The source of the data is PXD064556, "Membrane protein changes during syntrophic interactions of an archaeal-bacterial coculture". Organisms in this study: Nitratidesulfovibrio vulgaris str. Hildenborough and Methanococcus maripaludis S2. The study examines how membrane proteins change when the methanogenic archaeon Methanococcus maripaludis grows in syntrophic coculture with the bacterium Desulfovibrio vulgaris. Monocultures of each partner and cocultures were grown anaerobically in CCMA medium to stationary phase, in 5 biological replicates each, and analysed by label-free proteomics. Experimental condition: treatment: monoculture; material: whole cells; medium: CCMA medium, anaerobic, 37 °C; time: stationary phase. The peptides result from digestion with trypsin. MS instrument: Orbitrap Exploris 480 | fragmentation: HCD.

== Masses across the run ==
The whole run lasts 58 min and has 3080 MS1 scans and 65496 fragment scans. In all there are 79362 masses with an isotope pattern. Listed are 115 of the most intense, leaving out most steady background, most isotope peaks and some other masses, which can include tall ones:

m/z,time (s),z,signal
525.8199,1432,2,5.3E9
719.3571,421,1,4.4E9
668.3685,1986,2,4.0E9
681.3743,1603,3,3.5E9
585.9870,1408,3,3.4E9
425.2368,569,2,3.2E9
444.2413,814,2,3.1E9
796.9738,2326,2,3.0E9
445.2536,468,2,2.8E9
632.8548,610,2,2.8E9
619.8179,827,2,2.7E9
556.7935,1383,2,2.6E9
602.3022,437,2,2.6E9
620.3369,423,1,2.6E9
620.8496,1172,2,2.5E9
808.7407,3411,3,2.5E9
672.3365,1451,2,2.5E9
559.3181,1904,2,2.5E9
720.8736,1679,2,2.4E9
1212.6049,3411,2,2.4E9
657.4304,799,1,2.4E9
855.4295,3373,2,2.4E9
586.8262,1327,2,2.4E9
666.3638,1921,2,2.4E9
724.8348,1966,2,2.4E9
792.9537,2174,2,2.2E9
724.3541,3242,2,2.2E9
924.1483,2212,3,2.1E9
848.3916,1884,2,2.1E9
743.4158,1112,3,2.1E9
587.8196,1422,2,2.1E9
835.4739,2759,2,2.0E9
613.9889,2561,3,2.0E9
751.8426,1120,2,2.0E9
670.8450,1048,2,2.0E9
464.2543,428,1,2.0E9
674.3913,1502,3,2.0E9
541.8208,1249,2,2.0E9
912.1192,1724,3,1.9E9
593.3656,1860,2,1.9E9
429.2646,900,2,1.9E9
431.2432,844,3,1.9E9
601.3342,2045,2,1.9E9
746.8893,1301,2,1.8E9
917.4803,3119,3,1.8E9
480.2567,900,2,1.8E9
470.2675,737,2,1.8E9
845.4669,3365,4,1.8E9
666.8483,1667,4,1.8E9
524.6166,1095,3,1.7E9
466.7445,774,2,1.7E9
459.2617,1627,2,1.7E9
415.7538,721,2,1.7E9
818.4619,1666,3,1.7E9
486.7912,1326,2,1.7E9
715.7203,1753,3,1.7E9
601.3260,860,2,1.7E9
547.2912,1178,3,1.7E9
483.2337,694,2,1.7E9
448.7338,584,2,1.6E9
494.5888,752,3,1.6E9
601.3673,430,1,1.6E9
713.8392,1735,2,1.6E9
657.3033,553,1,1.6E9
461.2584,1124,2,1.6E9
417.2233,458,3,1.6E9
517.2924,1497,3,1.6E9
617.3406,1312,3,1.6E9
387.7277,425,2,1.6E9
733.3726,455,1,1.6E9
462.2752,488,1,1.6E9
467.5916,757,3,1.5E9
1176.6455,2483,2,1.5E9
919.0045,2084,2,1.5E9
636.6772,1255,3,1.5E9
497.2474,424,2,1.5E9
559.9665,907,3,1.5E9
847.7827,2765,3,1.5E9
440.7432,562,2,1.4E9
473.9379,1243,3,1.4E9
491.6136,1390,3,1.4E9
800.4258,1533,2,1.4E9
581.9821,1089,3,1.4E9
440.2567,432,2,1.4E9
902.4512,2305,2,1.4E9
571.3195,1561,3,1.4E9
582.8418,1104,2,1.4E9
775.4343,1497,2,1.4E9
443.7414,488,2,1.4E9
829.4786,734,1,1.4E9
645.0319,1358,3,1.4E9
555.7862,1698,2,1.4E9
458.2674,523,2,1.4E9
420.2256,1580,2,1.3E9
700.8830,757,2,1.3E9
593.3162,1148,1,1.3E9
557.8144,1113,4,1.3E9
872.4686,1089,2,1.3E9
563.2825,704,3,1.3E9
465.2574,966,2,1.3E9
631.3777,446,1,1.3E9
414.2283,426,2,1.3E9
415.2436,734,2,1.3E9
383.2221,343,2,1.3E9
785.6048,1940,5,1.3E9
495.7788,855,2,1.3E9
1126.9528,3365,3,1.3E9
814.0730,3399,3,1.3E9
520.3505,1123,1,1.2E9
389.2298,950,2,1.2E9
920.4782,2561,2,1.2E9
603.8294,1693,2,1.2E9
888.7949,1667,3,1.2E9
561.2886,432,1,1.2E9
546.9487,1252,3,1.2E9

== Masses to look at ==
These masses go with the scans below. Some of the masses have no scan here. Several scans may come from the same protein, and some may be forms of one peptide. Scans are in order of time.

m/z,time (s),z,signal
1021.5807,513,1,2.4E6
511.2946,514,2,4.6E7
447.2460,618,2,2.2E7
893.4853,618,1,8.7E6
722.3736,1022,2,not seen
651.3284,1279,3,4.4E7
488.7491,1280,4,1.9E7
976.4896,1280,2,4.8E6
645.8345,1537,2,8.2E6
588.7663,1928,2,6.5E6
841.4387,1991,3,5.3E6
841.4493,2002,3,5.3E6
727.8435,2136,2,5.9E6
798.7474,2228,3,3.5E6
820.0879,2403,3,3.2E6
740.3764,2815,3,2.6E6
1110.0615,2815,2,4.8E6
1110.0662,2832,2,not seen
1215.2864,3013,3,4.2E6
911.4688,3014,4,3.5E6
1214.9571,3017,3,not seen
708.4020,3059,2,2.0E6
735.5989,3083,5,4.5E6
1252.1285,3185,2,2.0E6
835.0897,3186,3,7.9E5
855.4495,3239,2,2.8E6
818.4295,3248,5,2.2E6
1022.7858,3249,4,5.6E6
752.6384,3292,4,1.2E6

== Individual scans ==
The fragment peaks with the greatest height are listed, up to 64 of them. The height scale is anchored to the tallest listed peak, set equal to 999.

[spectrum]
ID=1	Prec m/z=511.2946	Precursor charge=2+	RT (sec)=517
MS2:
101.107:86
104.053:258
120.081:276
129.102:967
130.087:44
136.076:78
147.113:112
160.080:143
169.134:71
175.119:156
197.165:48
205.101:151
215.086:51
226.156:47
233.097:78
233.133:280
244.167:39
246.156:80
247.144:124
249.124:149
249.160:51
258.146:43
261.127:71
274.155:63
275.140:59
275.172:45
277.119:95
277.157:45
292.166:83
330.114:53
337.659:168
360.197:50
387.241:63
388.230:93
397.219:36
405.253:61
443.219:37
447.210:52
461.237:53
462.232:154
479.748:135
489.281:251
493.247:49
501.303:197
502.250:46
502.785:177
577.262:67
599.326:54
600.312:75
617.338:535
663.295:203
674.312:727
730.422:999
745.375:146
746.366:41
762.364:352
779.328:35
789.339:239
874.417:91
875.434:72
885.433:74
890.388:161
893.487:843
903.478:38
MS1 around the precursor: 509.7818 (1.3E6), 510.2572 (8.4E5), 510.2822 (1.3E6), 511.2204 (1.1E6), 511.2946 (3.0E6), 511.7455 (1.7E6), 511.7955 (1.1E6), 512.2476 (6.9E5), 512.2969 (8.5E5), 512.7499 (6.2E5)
Identified fragments:
175.119	y1
388.230	y3
489.281	y4
617.338	y5
730.422	y6
893.487	y7
292.166	b2
405.253	b3
599.326	y5-H2O
600.312	y5-NH3
274.155	b2-H2O
275.140	b2-NH3
387.241	b3-H2O
101.107	a1
502.785	prec-NH3++
136.076	Imm-Y
Best match: KYIQTVNR
Confidence: 0.99
Runners-up: none found
From: Alanine--tRNA ligase (alaS, P61710)
Looks chimeric with: MTDPDSEAR, 2+, precursor 511.22. Ions: b2 233.097, y2 246.156, y4 462.232, y5 577.262, y6 674.312, y7 789.339, y8 890.388

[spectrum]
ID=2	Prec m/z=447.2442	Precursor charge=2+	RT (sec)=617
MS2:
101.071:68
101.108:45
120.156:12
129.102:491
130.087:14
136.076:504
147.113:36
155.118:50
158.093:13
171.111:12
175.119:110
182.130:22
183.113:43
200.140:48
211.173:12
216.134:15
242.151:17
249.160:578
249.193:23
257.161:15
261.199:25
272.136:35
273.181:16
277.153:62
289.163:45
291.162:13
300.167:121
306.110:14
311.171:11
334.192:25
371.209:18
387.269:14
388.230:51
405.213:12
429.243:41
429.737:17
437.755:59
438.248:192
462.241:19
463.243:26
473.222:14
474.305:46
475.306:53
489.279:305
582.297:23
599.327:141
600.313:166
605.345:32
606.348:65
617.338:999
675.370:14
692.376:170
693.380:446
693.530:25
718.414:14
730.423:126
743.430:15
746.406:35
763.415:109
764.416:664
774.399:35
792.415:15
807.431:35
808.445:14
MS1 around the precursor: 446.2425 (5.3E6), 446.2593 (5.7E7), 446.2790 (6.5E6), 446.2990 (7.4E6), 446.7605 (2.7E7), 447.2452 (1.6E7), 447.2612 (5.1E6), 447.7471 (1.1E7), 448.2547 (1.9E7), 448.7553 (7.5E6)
Relative to scan 1, this peptide measures about 128.10 Da lighter. Recurring here: scan 1's y1, y3, y4, y5 and y6. Shifted by that mass: that scan's b3 to 277.153 (b2 here).
Identified fragments:
175.119	y1
289.163	y2
388.230	y3
489.279	y4
617.338	y5
730.423	y6
277.153	b2
405.213	b3
158.093	y1-NH3
272.136	y2-NH3
599.327	y5-H2O
600.313	y5-NH3
300.167	y5-H2O++
249.160	a2
242.151	internal-IQ
101.071	Imm-Q
136.076	Imm-Y
Best match: YIQTVNR
Confidence: 0.90
Runners-up: none found
From: Alanine--tRNA ligase (alaS, P61710)
Looks chimeric with: KASMSIVR, 2+, precursor 446.26. Ions: b2 200.140, y3 387.269, y4 474.305, y5 605.345, y6 692.376, y7 763.415

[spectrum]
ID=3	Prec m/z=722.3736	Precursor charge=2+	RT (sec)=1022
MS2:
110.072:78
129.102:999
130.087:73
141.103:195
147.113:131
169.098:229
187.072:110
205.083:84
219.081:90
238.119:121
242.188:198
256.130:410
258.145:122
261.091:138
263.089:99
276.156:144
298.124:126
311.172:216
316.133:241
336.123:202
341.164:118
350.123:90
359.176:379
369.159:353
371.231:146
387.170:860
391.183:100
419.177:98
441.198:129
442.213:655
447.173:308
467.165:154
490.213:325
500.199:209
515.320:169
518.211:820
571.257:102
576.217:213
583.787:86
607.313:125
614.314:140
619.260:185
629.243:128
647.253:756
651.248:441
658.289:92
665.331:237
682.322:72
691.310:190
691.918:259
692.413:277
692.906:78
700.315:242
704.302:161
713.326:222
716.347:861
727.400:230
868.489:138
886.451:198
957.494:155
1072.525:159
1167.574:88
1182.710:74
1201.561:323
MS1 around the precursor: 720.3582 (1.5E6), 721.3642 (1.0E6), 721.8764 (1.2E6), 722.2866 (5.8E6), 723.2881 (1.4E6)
Identified fragments:
147.113	y1
276.156	y2
391.183	y3
716.347	y6
886.451	y8
957.494	y9
1072.525	y10
1201.561	y11
665.331	y12++
242.188	b2
371.231	b3
614.314	b6
727.400	b7
129.102	y1-H2O
130.087	y1-NH3
258.145	y2-H2O
441.198	internal-PEVD
Best match: LKEDAGIPEVDEK picked at isotope +1
Confidence: 0.99
Runners-up: none found
From: Alanine--tRNA ligase (alaS, P61710)

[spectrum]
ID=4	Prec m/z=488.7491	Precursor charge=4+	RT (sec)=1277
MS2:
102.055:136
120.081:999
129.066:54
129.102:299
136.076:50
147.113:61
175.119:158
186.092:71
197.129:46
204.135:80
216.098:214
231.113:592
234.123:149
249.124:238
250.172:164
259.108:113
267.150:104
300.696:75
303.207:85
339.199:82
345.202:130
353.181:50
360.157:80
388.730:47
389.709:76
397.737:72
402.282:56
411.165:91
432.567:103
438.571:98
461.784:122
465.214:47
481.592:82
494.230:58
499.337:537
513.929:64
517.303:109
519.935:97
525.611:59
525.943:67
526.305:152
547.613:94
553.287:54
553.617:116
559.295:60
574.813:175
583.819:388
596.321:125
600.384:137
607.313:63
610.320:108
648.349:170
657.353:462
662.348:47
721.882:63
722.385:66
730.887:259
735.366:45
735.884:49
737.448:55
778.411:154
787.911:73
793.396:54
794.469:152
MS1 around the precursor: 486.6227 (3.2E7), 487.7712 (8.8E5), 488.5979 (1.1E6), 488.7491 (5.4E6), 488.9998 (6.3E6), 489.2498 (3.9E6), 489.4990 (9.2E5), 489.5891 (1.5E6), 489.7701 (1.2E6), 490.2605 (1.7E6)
Identified fragments:
175.119	y1
402.282	y3
499.337	y4
250.172	y4++
600.384	y5
300.696	y5++
737.448	y6
794.469	y7
397.737	y7++
461.784	y8++
526.305	y9++
583.819	y10++
657.353	y11++
438.571	y11+++
730.887	y12++
787.911	y13++
525.611	y13+++
559.295	y14+++
388.730	y7-H2O++
517.303	y9-H2O++
574.813	y10-H2O++
648.349	y11-H2O++
721.882	y12-H2O++
259.108	b2-H2O
360.157	b3-H2O
102.055	a1
249.124	a2
197.129	internal-PV
216.098	internal-TN
120.081	Imm-F
525.943	y13+++ 13C
722.385	y12-H2O++ 13C
Best match: EFTNFFDEKGHTPVKR
Confidence: 0.99
Runners-up: none found
From: Alanine--tRNA ligase (alaS, P61710)

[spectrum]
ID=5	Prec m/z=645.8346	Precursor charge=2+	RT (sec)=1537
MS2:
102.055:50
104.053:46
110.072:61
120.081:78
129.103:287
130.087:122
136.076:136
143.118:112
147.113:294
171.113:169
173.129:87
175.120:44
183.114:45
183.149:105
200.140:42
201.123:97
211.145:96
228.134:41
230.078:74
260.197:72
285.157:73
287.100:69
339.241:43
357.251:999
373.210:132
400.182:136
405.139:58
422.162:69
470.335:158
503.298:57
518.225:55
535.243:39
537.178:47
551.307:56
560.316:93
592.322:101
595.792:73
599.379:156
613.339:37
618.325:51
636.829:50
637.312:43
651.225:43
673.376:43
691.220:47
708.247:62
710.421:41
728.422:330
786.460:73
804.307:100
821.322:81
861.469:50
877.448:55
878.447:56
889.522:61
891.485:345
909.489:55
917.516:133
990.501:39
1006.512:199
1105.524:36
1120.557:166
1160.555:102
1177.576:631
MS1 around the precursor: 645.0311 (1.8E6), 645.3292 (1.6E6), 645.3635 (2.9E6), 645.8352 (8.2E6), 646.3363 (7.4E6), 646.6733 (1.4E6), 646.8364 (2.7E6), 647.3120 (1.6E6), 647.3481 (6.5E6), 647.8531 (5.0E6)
Identified fragments:
147.113	y1
260.197	y2
357.251	y3
470.335	y4
599.379	y5
728.422	y6
891.485	y7
1006.512	y8
1120.557	y9
1177.576	y10
171.113	b2
285.157	b3
400.182	b4
129.103	y1-H2O
130.087	y1-NH3
339.241	y3-H2O
1160.555	y10-NH3
804.307	b7-NH3
143.118	a2
636.829	prec-H2O++
183.149	internal-IP-CO
211.145	internal-IP
230.078	internal-ND
287.100	internal-GND
535.243	internal-YEEI
102.055	Imm-E
136.076	Imm-Y
Best match: IGNDYEEIPLK
Confidence: 0.99
Runners-up: none found
From: Alanine--tRNA ligase (alaS, P61710)

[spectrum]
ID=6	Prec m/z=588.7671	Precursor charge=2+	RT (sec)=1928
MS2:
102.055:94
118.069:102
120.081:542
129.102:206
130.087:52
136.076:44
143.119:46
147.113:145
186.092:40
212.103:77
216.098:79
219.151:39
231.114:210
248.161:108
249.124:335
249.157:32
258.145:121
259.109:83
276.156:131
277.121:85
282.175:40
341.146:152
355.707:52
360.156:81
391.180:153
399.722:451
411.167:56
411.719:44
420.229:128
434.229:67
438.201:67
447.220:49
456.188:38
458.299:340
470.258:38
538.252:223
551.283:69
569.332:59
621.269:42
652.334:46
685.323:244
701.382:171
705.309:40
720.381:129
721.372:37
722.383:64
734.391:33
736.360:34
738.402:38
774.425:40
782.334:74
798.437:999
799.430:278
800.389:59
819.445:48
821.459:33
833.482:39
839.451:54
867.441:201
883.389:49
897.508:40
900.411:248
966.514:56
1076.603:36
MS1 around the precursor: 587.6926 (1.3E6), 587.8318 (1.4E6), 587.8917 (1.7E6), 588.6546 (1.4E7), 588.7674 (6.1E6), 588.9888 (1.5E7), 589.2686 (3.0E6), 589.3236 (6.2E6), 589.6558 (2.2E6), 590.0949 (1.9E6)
Identified fragments:
147.113	y1
276.156	y2
391.180	y3
538.252	y4
685.323	y5
900.411	y7
277.121	b2
129.102	y1-H2O
130.087	y1-NH3
258.145	y2-H2O
782.334	y6-NH3
883.389	y7-NH3
259.109	b2-H2O
360.156	b3-H2O
621.269	b5-H2O
102.055	a1
249.124	a2
120.081	Imm-F
Best match: EFTNFFDEK
Confidence: 0.99
Runners-up: none found
From: Alanine--tRNA ligase (alaS, P61710)
Looks chimeric with: M(+15.99)KFGIEFVPNEPITK, 3+, precursor 589.31. Ions: y2 248.161, y4 458.299, y6 701.382, y7 798.437, y8 897.508

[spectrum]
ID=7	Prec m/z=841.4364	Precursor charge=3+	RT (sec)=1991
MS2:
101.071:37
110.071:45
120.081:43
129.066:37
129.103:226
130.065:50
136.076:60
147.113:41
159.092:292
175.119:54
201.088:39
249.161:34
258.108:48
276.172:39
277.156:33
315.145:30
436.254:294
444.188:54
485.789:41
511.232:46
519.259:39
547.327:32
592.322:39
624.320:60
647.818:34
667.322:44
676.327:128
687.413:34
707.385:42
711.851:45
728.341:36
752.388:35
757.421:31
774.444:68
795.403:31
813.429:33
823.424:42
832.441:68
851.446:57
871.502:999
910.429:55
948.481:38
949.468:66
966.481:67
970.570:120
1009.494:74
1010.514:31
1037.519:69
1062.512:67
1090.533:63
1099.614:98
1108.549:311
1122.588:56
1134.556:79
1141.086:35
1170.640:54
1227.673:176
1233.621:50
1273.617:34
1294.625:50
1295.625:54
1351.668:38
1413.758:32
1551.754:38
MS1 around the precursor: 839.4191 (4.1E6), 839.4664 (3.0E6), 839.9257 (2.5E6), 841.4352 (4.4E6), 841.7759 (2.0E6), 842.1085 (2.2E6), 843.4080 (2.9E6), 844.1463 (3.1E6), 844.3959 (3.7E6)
Identified fragments:
175.119	y1
795.403	y7
910.429	y8
1009.494	y9
1122.588	y10
1141.086	y20++
1062.512	b9
757.421	b13++
136.076	Imm-Y
Best match: KIGNDYEEIPLKIVDTGYGIER
Confidence: 0.90
Runners-up: none found
From: Alanine--tRNA ligase (alaS, P61710)

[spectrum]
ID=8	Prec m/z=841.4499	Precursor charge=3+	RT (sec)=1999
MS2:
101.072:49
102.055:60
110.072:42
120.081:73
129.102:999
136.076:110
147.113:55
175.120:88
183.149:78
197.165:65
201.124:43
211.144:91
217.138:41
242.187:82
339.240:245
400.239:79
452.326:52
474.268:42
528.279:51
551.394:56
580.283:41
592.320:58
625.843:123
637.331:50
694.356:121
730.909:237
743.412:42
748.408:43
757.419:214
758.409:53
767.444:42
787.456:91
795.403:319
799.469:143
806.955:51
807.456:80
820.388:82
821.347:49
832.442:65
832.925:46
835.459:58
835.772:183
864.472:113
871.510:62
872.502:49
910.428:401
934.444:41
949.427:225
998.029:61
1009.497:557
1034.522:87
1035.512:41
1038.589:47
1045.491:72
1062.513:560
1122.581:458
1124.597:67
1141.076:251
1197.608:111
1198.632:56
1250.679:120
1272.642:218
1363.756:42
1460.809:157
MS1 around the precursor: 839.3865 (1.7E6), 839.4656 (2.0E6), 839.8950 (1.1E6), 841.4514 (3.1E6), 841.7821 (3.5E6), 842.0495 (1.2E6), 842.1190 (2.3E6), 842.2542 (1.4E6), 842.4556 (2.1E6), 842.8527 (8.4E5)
The same precursor as scan 7 and at about the same time. Recurring here: that scan's b9, b13++, y1, y7, y8, y9, y10 and y20++.
Identified fragments:
175.120	y1
474.268	y4
637.331	y5
694.356	y6
795.403	y7
910.428	y8
1009.497	y9
1122.581	y10
1250.679	y11
625.843	y11++
1363.756	y12
1460.809	y13
730.909	y13++
787.456	y14++
998.029	y17++
1141.076	y20++
1197.608	y21++
242.187	b2
528.279	b5
820.388	b7
949.427	b8
1062.513	b9
580.283	b10++
1272.642	b11
757.419	b13++
806.955	b14++
864.472	b15++
1045.491	b9-NH3
748.408	b13-H2O++
1034.522	a9
835.772	prec-NH3+++
183.149	internal-IP-CO
211.144	internal-IP
339.240	internal-PLK
452.326	internal-IPLK
551.394	internal-PLKIV
102.055	Imm-E
136.076	Imm-Y
807.456	b14++ 13C
Best match: KIGNDYEEIPLKIVDTGYGIER
Confidence: 0.99
Runners-up: none found
From: Alanine--tRNA ligase (alaS, P61710)

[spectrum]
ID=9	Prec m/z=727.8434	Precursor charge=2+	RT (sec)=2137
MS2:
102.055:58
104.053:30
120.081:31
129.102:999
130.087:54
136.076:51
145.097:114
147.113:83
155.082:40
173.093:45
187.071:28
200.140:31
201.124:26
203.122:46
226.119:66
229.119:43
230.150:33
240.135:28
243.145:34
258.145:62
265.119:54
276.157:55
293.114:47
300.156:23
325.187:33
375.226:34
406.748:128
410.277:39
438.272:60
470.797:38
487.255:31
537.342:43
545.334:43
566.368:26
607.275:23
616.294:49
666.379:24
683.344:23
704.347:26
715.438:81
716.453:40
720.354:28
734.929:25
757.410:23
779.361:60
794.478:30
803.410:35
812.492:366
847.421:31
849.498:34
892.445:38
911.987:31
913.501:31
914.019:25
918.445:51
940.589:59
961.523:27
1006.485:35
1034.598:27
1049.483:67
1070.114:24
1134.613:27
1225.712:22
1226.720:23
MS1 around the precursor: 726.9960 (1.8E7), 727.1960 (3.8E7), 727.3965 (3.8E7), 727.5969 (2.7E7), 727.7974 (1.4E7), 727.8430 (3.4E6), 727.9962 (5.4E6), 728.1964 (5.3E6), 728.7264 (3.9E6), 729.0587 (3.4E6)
Identified fragments:
147.113	y1
276.157	y2
704.347	y6
803.410	y7
918.445	y8
1049.483	y9
293.114	b2
129.102	y1-H2O
130.087	y1-NH3
258.145	y2-H2O
102.055	a1
265.119	a2
104.053	Imm-M
136.076	Imm-Y
Best match: EYIMDVLDAEEK
Confidence: 0.99
Runners-up: none found
From: Alanine--tRNA ligase (alaS, P61710)
Looks chimeric with: TAKGEEYLNKMVEAGALETKEIDAVKPGLGLVEK, 5+, precursor 727.00. Ions: b2 173.093, y3 375.226, b5 487.255, y5 545.334, b6 616.294, y7 715.438, b7 779.361, y8 812.492, b8 892.445, y9 940.589, b9 1006.485, y12 1225.712

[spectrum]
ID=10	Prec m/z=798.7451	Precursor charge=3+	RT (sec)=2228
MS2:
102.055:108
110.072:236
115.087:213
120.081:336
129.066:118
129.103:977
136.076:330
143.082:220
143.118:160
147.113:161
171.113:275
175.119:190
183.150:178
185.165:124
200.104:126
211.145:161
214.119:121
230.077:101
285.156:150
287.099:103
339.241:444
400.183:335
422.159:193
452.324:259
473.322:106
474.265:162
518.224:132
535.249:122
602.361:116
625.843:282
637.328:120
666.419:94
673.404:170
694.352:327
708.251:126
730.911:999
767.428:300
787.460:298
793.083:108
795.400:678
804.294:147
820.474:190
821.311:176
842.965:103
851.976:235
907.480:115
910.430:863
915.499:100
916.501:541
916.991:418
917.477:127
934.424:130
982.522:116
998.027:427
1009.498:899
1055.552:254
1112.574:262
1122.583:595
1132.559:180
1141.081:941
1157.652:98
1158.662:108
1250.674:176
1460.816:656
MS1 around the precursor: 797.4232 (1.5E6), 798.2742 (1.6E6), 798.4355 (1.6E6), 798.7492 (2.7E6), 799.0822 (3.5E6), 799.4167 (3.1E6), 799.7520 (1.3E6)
Against scan 7, this peptide measures about 128.07 Da lighter. Shared peaks include that scan's y1, y7, y8, y9, y10 and y20++. Shifted by that mass: that scan's b9 to 934.424 (b8 here).
Identified fragments:
175.119	y1
474.265	y4
637.328	y5
694.352	y6
795.400	y7
910.430	y8
1009.498	y9
1122.583	y10
1250.674	y11
625.843	y11++
1460.816	y13
730.911	y13++
787.460	y14++
851.976	y15++
916.501	y16++
998.027	y17++
1055.552	y18++
1112.574	y19++
1141.081	y20++
171.113	b2
285.156	b3
400.183	b4
934.424	b8
842.965	y15-H2O++
907.480	y16-H2O++
1132.559	y20-NH3++
804.294	b7-NH3
143.118	a2
793.083	prec-NH3+++
183.150	internal-IP-CO
211.145	internal-IP
230.077	internal-ND
287.099	internal-GND
339.241	internal-PLK
422.159	internal-YEE
452.324	internal-IPLK
666.419	internal-PLKIVD
102.055	Imm-E
136.076	Imm-Y
Best match: IGNDYEEIPLKIVDTGYGIER
Confidence: 0.99
Runners-up: none found
From: Alanine--tRNA ligase (alaS, P61710)

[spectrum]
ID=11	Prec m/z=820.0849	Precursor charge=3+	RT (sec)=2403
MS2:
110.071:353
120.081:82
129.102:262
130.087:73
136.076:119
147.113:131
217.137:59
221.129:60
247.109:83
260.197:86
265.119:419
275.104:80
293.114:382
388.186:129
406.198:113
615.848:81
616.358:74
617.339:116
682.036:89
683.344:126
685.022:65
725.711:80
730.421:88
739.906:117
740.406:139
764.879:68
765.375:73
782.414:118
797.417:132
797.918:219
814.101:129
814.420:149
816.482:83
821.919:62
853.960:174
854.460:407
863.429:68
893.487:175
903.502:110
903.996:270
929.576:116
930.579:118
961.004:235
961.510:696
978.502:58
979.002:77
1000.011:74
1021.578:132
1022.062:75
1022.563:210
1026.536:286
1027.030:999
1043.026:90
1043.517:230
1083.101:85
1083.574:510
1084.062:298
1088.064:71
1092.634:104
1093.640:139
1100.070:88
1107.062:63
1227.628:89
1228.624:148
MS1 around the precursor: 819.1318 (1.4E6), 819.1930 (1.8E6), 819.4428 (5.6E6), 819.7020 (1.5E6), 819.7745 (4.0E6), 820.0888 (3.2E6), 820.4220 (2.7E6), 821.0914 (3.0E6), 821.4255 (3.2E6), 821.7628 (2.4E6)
Identified fragments:
617.339	y5
730.421	y6
893.487	y7
1021.578	y8
739.906	y12++
797.417	y13++
853.960	y14++
903.502	y15++
961.004	y16++
1026.536	y17++
293.114	b2
406.198	b3
275.104	b2-H2O
388.186	b3-H2O
265.119	a2
136.076	Imm-Y
740.406	y12++ 13C
797.918	y13++ 13C
854.460	y14++ 13C
903.996	y15++ 13C
961.510	y16++ 13C
1027.030	y17++ 13C
Best match: EYIMDVLDAEEKKYIQTVNR picked at isotope +1
Confidence: 0.99
Runners-up: none found
From: Alanine--tRNA ligase (alaS, P61710)

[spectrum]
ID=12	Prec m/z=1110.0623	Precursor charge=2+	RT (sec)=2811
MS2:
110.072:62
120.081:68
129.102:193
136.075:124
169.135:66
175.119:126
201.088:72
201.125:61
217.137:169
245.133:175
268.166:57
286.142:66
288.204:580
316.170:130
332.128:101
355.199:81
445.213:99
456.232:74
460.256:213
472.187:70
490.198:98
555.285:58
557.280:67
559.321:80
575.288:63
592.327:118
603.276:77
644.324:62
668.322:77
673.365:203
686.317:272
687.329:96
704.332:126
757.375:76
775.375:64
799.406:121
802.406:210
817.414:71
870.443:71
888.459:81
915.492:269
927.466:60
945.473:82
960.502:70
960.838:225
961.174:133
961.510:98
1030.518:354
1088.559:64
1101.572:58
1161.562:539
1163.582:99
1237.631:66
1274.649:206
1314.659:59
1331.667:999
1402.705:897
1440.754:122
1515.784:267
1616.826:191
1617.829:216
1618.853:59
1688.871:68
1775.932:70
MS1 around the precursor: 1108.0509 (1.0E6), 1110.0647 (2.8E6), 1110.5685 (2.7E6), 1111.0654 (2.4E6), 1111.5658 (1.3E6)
Identified fragments:
175.119	y1
288.204	y2
460.256	y4
559.321	y5
673.365	y6
802.406	y7
915.492	y8
1030.518	y9
1161.562	y10
1274.649	y11
1331.667	y12
1402.705	y13
1515.784	y14
1616.826	y15
245.133	b2
316.170	b3
445.213	b4
603.276	b6
704.332	b7
817.414	b8
888.459	b9
945.473	b10
686.317	b7-H2O
799.406	b8-H2O
870.443	b9-H2O
927.466	b10-H2O
217.137	a2
575.288	a6
201.088	internal-AE
286.142	internal-GDL
332.128	internal-MAE
1617.829	y15 13C
Best match: IMAESATLAGLMDIENVGDLR
Confidence: 0.99
Runners-up: none found
From: Alanine--tRNA ligase (alaS, P61710)

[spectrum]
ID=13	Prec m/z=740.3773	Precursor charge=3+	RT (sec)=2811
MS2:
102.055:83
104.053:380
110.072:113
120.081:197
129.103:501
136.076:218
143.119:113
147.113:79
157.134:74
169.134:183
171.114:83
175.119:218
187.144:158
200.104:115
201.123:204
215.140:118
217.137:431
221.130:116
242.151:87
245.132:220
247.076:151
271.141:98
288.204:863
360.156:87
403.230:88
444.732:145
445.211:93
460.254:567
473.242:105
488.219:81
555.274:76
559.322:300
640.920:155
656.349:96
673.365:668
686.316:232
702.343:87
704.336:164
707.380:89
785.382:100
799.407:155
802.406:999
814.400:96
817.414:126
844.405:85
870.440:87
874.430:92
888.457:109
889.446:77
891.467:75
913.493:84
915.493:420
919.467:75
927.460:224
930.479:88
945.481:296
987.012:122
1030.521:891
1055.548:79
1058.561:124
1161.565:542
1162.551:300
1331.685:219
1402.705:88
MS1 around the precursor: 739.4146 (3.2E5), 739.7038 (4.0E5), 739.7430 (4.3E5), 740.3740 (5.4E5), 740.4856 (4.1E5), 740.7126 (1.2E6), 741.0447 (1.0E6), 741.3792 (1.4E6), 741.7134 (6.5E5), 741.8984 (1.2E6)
Same neutral mass as scan 12, at another charge and at about the same time. Recurring here: scan 12's y5, y6, y7, y8, y9, y10, y12 and y13.
Identified fragments:
175.119	y1
288.204	y2
403.230	y3
460.254	y4
559.322	y5
673.365	y6
802.406	y7
915.493	y8
1030.521	y9
1161.565	y10
1331.685	y12
1402.705	y13
245.132	b2
445.211	b4
704.336	b7
817.414	b8
888.457	b9
945.481	b10
1058.561	b11
656.349	y6-NH3
785.382	y7-NH3
686.316	b7-H2O
799.407	b8-H2O
870.440	b9-H2O
927.460	b10-H2O
217.137	a2
143.119	internal-GL-CO
171.114	internal-GL
187.144	internal-TL-CO
215.140	internal-TL
242.151	internal-LAG
247.076	internal-MD
271.141	internal-NVG
473.242	internal-LMDI
102.055	Imm-E
104.053	Imm-M
Best match: IMAESATLAGLMDIENVGDLR
Confidence: 0.99
Runners-up: none found
From: Alanine--tRNA ligase (alaS, P61710)

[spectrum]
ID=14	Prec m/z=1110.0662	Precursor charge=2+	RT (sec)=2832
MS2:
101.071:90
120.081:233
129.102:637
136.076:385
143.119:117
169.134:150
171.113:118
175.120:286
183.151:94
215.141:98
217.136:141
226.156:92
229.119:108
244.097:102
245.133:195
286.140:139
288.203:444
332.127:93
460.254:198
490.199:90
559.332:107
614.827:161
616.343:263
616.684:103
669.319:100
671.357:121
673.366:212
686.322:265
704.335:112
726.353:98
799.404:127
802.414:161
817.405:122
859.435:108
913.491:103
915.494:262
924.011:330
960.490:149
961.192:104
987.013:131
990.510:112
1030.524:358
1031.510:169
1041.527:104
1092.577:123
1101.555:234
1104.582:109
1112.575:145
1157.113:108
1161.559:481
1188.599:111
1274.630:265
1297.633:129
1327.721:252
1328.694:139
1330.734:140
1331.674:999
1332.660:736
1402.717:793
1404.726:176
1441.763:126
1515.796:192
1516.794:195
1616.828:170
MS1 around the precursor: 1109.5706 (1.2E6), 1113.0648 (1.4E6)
Same neutral mass as scan 13, in a different charge state and at about the same time. Shared peaks include scan 13's y5, y6, y7, y8, y9, y10, y12 and y13.
Identified fragments:
175.120	y1
288.203	y2
460.254	y4
559.332	y5
673.366	y6
802.414	y7
915.494	y8
1030.524	y9
1161.559	y10
1274.630	y11
1331.674	y12
1402.717	y13
1515.796	y14
1616.828	y15
245.133	b2
704.335	b7
817.405	b8
686.322	b7-H2O
799.404	b8-H2O
217.136	a2
1101.555	prec-NH3++
143.119	internal-GL-CO
171.113	internal-GL
215.141	internal-TL
229.119	internal-DI
286.140	internal-GDL
332.127	internal-MAE
1516.794	y14 13C
Best match: IMAESATLAGLMDIENVGDLR
Confidence: 0.99
Runners-up: none found
From: Alanine--tRNA ligase (alaS, P61710)

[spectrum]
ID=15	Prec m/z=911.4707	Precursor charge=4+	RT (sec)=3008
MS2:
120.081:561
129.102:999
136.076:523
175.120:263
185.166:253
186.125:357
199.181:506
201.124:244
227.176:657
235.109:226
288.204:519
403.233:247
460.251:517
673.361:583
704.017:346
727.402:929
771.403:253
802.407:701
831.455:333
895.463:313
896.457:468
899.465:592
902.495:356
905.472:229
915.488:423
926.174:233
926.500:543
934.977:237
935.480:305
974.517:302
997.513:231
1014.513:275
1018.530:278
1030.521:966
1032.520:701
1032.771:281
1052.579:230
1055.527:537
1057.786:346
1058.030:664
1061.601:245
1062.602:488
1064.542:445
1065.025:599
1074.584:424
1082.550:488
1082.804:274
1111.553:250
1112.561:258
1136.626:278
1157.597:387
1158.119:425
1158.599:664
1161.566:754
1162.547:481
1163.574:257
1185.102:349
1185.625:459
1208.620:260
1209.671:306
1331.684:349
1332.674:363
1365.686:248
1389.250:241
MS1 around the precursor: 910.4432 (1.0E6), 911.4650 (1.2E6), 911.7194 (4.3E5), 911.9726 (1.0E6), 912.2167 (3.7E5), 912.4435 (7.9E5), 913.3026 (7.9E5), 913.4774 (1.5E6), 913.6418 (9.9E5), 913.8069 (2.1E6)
Against scan 14, the neutral mass is about 1423.74 Da heavier. Recurring here: scan 14's y2, y4, y6, y7, y8, y9, y10 and y12.
Identified fragments:
175.120	y1
288.204	y2
403.233	y3
460.251	y4
673.361	y6
802.407	y7
915.488	y8
1030.521	y9
1161.566	y10
1331.684	y12
727.402	b7
1052.579	b10
934.977	b17++
1064.542	b20++
771.403	b22+++
1185.102	b23++
935.480	b9-H2O
1055.527	b20-H2O++
1112.561	b21-NH3++
Best match: LKEDAGIPEVDEKIMAESATLAGLMDIENVGDLR
Confidence: 0.90
Runners-up: none found
From: Alanine--tRNA ligase (alaS, P61710)

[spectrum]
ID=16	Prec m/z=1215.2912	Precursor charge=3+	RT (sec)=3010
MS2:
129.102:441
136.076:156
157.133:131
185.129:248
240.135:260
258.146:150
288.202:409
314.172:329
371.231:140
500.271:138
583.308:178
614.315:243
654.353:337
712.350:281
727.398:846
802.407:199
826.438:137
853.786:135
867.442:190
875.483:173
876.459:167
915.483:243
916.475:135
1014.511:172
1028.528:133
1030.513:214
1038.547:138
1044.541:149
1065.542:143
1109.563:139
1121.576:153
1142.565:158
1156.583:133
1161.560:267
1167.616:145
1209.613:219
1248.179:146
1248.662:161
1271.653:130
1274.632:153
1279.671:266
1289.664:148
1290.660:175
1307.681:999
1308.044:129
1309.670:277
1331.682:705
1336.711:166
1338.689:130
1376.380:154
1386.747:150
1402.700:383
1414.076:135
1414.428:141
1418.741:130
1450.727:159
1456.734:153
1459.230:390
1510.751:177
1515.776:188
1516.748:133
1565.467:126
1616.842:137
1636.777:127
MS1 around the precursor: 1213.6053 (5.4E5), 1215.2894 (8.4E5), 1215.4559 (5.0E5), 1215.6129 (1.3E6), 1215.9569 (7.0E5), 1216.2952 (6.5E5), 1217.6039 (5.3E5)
Identified fragments:
288.202	y2
802.407	y7
915.483	y8
1030.513	y9
1161.560	y10
1274.632	y11
1331.682	y12
1402.700	y13
1515.776	y14
1616.842	y15
1636.777	y31++
371.231	b3
614.315	b6
727.398	b7
1156.583	b22++
Best match: LKEDAGIPEVDEKIMAESATLAGLMDIENVGDLR picked at isotope +1
Confidence: 0.90
Runners-up: none found
From: Alanine--tRNA ligase (alaS, P61710)

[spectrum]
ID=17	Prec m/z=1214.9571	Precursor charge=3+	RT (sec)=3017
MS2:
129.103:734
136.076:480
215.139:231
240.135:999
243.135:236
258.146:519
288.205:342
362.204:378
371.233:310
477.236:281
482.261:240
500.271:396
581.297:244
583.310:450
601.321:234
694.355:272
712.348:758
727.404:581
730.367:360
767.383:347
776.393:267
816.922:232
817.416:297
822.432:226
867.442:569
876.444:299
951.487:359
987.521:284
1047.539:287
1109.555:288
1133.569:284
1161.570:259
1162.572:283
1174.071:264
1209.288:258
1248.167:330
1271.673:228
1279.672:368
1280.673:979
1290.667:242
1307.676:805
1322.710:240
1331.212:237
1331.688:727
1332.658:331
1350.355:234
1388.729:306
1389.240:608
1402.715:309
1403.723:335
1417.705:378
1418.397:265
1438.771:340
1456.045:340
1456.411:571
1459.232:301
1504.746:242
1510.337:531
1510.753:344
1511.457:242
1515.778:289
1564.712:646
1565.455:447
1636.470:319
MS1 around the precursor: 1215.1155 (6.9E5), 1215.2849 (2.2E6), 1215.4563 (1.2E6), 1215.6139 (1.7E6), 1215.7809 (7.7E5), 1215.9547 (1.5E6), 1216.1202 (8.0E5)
The same neutral mass as scan 15, at another charge and at about the same time. Recurring here: that scan's b7, y2, y10 and y12.
Identified fragments:
288.205	y2
1161.570	y10
581.297	y10++
1331.688	y12
1402.715	y13
1515.778	y14
371.233	b3
727.404	b7
1209.288	prec-NH3+++
1162.572	y10 13C
1403.723	y13 13C
Best match: LKEDAGIPEVDEKIMAESATLAGLMDIENVGDLR
Confidence: 0.60
Runners-up: anything else (0.40)
From: Alanine--tRNA ligase (alaS, P61710), if the peptide is right

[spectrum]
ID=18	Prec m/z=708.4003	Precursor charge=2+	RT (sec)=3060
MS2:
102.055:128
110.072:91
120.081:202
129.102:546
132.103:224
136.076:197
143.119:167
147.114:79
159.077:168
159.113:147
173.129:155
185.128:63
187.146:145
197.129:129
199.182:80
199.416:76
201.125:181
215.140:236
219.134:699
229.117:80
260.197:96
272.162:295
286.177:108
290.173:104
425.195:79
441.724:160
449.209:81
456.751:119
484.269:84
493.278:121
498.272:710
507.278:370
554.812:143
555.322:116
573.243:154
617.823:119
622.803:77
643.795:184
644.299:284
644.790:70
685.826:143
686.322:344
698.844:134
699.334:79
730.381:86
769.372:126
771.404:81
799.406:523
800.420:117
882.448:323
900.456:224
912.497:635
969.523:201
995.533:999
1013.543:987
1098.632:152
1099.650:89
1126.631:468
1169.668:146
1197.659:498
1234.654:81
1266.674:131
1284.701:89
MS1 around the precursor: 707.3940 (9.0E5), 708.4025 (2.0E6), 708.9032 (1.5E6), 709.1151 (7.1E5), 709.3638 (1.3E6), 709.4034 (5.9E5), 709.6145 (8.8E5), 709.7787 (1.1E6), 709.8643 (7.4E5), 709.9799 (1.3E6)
Identified fragments:
132.103	y1
219.134	y2
290.173	y3
573.243	b4
686.322	b5
799.406	b6
912.497	b7
456.751	b7++
1013.543	b8
507.278	b8++
1126.631	b9
1197.659	b10
1284.701	b11
201.125	y2-H2O
272.162	y3-H2O
995.533	b8-H2O
498.272	b8-H2O++
554.812	b9-H2O++
1266.674	b11-H2O
1098.632	a9
1169.668	a10
159.077	internal-AS
185.128	internal-IA
187.146	internal-LT-CO
197.129	internal-LT-H2O
215.140	internal-LT
229.117	internal-DI
286.177	internal-TIA
Best match: WRDDILLTIASI
Confidence: 0.99
Runners-up: none found
From: Alanine--tRNA ligase (alaS, P61710)

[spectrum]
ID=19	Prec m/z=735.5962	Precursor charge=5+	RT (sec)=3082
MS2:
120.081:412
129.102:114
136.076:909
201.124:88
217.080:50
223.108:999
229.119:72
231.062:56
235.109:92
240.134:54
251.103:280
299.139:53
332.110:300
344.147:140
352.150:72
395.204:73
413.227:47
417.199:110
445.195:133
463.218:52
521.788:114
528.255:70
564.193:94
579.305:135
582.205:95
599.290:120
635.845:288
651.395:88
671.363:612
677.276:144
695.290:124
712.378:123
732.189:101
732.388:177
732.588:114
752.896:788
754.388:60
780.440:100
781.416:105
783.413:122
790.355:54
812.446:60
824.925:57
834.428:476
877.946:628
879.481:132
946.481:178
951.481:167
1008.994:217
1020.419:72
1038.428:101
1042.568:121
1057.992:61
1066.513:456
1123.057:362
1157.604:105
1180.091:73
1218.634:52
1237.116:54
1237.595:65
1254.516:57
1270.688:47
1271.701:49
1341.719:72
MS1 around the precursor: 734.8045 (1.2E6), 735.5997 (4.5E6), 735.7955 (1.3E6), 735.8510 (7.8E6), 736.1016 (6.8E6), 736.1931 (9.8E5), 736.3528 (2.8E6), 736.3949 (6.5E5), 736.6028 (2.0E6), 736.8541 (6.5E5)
Identified fragments:
413.227	y3
528.255	y4
599.290	y5
712.378	y6
783.413	y7
946.481	y8
781.416	y13++
824.925	y14++
240.134	b2-NH3
120.081	b2-H2O++
732.189	prec-NH3^5
344.147	internal-VDE
136.076	Imm-Y
732.388	prec-NH3^5 13C
732.588	prec-NH3^5 13C2
Best match: QKVAEKIGMDVDELDKLISPLEYIYAIADHTR
Confidence: 0.90
Runners-up: none found
From: Alanine--tRNA ligase (alaS, P61710)

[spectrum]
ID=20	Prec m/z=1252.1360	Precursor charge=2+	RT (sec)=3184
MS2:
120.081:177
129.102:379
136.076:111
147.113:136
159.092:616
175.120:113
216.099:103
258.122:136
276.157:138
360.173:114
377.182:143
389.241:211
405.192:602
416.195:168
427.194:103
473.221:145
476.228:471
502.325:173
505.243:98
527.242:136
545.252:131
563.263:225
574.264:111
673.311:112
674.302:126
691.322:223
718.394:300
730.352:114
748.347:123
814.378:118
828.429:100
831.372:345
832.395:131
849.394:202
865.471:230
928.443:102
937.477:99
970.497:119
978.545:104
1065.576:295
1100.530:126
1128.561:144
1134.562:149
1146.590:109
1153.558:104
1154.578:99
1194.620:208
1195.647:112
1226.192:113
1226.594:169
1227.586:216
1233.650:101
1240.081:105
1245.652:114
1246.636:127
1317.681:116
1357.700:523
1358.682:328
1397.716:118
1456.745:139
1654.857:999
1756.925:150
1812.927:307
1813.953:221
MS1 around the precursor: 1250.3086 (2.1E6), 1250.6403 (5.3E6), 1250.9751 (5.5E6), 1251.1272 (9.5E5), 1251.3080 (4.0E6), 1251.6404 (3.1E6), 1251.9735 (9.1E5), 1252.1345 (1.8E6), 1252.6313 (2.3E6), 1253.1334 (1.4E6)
Identified fragments:
147.113	y1
276.157	y2
389.241	y3
502.325	y4
718.394	y6
865.471	y7
978.545	y8
1065.576	y9
1194.620	y10
1357.700	y11
1456.745	y12
1654.857	y14
1812.927	y16
405.192	b3
476.228	b4
563.263	b5
691.322	b6
748.347	b7
849.394	b8
129.102	y1-H2O
1134.562	y20-NH3++
545.252	b5-H2O
673.311	b6-H2O
674.302	b6-NH3
831.372	b8-H2O
928.443	b9-H2O
1128.561	b11-H2O
216.099	internal-SQ
258.122	internal-AW
416.195	internal-AWAS
120.081	Imm-F
136.076	Imm-Y
159.092	Imm-W
Best match: FAWASQGTPTVYESLFSEIIEK
Confidence: 0.99
Runners-up: none found
From: Alanine--tRNA ligase (alaS, P61710)

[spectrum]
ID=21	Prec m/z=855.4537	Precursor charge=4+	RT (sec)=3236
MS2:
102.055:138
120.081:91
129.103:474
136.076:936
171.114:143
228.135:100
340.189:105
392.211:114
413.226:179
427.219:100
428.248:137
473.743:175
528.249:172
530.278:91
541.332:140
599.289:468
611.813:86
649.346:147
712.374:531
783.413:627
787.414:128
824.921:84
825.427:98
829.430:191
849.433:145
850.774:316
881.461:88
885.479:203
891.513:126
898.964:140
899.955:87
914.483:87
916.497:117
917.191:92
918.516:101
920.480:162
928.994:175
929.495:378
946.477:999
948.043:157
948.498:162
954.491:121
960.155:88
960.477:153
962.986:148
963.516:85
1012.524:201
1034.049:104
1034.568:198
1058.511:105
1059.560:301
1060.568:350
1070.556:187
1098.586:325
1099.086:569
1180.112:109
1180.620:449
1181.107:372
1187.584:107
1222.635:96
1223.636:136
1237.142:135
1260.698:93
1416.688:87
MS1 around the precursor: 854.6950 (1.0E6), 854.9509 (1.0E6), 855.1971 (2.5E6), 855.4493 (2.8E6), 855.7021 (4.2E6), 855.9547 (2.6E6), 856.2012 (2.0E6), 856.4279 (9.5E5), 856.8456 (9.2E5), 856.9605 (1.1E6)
Identified fragments:
413.226	y3
528.249	y4
599.289	y5
712.374	y6
783.413	y7
392.211	y7++
946.477	y8
473.743	y8++
1059.560	y9
530.278	y9++
1222.635	y10
611.813	y10++
824.921	y14++
881.461	y15++
1180.620	y20++
787.414	y20+++
171.114	b2
428.248	b4
541.332	b5
1058.511	b10
1187.584	b11
885.479	b16++
928.994	b17++
1034.049	b19++
1098.586	b20++
1180.112	b21++
929.495	y16-NH3++
920.480	b17-NH3++
340.189	internal-PLE
427.219	internal-SPLE
102.055	Imm-E
136.076	Imm-Y
825.427	y14++ 13C
1060.568	y9 13C
1099.086	b20++ 13C
1223.636	y10 13C
Best match: VAEKIGMDVDELDKLISPLEYIYAIADHTR picked at isotope +1
Confidence: 0.99
Runners-up: none found
From: Alanine--tRNA ligase (alaS, P61710)

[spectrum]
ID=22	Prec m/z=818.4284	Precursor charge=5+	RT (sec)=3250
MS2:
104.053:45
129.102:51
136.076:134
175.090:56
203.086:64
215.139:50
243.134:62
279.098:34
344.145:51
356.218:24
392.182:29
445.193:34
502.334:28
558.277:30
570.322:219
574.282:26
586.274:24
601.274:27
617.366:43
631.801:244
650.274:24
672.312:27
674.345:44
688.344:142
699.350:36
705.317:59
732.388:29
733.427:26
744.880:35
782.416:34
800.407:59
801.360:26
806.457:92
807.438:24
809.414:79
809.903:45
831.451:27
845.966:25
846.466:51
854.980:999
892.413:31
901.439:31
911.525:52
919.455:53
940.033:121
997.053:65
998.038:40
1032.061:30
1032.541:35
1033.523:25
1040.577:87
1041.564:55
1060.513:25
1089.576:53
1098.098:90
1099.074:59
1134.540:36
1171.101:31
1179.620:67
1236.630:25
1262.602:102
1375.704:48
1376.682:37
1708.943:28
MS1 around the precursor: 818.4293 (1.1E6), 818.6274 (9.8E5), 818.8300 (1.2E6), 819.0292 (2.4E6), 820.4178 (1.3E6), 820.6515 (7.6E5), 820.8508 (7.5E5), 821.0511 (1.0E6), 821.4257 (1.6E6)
Identified fragments:
502.334	y4
617.366	y5
732.388	y6
831.451	y7
806.457	y14++
1708.943	y15
854.980	y15++
570.322	y15+++
911.525	y16++
940.033	y17++
997.053	y18++
1040.577	y19++
1098.098	y20++
1179.620	y21++
203.086	b2
705.317	b7
919.455	b9
1032.541	b10
574.282	b11++
1262.602	b12
631.801	b12++
1375.704	b13
688.344	b13++
744.880	b14++
809.414	b15++
129.102	y1-H2O
845.966	y15-H2O++
846.466	y15-NH3++
1032.061	y19-NH3++
1089.576	y20-NH3++
1171.101	y21-NH3++
558.277	b6-H2O
800.407	b8-H2O
901.439	b9-H2O
175.090	a2
215.139	internal-IT
243.134	internal-EI
279.098	internal-YD
344.145	internal-LDD
356.218	internal-LIE
392.182	internal-LYD
445.193	internal-TLDD
104.053	Imm-M
136.076	Imm-Y
Best match: MAASKSEITLDDLIELYDSNGLPPEIVKDVVDDLNKK
Confidence: 0.99
Runners-up: none found
From: Alanine--tRNA ligase (alaS, P61710)

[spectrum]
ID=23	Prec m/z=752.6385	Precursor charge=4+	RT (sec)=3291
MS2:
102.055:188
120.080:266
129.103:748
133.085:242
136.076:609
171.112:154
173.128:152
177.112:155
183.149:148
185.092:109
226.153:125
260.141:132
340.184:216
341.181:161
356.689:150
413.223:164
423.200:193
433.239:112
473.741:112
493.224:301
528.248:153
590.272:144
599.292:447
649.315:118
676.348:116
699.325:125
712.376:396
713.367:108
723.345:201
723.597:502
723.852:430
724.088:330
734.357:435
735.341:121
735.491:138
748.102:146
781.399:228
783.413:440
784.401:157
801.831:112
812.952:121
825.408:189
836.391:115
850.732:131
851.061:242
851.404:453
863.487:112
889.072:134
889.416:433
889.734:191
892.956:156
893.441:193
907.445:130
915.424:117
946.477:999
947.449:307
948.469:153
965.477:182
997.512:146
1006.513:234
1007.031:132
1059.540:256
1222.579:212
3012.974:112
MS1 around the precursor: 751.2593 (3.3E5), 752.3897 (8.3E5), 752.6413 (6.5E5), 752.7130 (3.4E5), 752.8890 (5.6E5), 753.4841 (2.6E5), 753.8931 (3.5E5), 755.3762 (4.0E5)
Identified fragments:
413.223	y3
528.248	y4
599.292	y5
712.376	y6
356.689	y6++
783.413	y7
946.477	y8
473.741	y8++
1059.540	y9
676.348	y11++
781.399	y13++
171.112	b2
892.956	b16++
965.477	b17-H2O++
340.184	internal-PLE
102.055	Imm-E
136.076	Imm-Y
Best match: IGM(+15.99)DVDELDKLISPLEYIYAIADHTR picked at isotope +1
Confidence: 0.90
Runners-up: none found
From: Alanine--tRNA ligase (alaS, P61710)

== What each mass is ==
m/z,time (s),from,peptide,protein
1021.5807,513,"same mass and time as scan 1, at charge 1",KYIQTVNR,alaS
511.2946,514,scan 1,KYIQTVNR,alaS
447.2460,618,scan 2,YIQTVNR,alaS
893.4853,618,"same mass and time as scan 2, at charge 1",YIQTVNR,alaS
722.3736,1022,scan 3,LKEDAGIPEVDEK picked at isotope +1,alaS
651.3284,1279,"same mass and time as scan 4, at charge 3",EFTNFFDEKGHTPVKR,alaS
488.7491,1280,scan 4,EFTNFFDEKGHTPVKR,alaS
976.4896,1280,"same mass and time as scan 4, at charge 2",EFTNFFDEKGHTPVKR,alaS
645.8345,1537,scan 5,IGNDYEEIPLK,alaS
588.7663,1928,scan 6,EFTNFFDEK,alaS
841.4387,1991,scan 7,KIGNDYEEIPLKIVDTGYGIER,alaS
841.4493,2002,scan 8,KIGNDYEEIPLKIVDTGYGIER,alaS
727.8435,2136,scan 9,EYIMDVLDAEEK,alaS
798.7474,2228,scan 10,IGNDYEEIPLKIVDTGYGIER,alaS
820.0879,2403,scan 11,EYIMDVLDAEEKKYIQTVNR picked at isotope +1,alaS
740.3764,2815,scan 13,IMAESATLAGLMDIENVGDLR,alaS
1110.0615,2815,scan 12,IMAESATLAGLMDIENVGDLR,alaS
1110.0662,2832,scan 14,IMAESATLAGLMDIENVGDLR,alaS
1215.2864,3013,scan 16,LKEDAGIPEVDEKIMAESATLAGLMDIENVGDLR picked at isotope +1,alaS
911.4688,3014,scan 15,LKEDAGIPEVDEKIMAESATLAGLMDIENVGDLR,alaS
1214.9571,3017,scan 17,LKEDAGIPEVDEKIMAESATLAGLMDIENVGDLR (uncertain),"alaS, if the peptide is right"
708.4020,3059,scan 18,WRDDILLTIASI,alaS
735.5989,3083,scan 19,QKVAEKIGMDVDELDKLISPLEYIYAIADHTR,alaS
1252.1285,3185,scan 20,FAWASQGTPTVYESLFSEIIEK,alaS
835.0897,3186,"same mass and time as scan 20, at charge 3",FAWASQGTPTVYESLFSEIIEK,alaS
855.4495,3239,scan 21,VAEKIGMDVDELDKLISPLEYIYAIADHTR picked at isotope +1,alaS
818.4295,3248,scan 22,MAASKSEITLDDLIELYDSNGLPPEIVKDVVDDLNKK,alaS
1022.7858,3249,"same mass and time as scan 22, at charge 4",MAASKSEITLDDLIELYDSNGLPPEIVKDVVDDLNKK,alaS
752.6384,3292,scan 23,IGM(+15.99)DVDELDKLISPLEYIYAIADHTR picked at isotope +1,alaS

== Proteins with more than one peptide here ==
- Scans 1, 2, 3, 4, 5, 6, 7, 8, 9, 10, 11, 12, 13, 14, 15, 16, 18, 19, 20, 21, 22 and 23: 18 peptides of Alanine--tRNA ligase (alaS, P61710). These scans cover residues 67-82, 90-101, 220-297, 301-332, 396-415 and 423-459 of its 892 residues. Scan 17 may belong here too.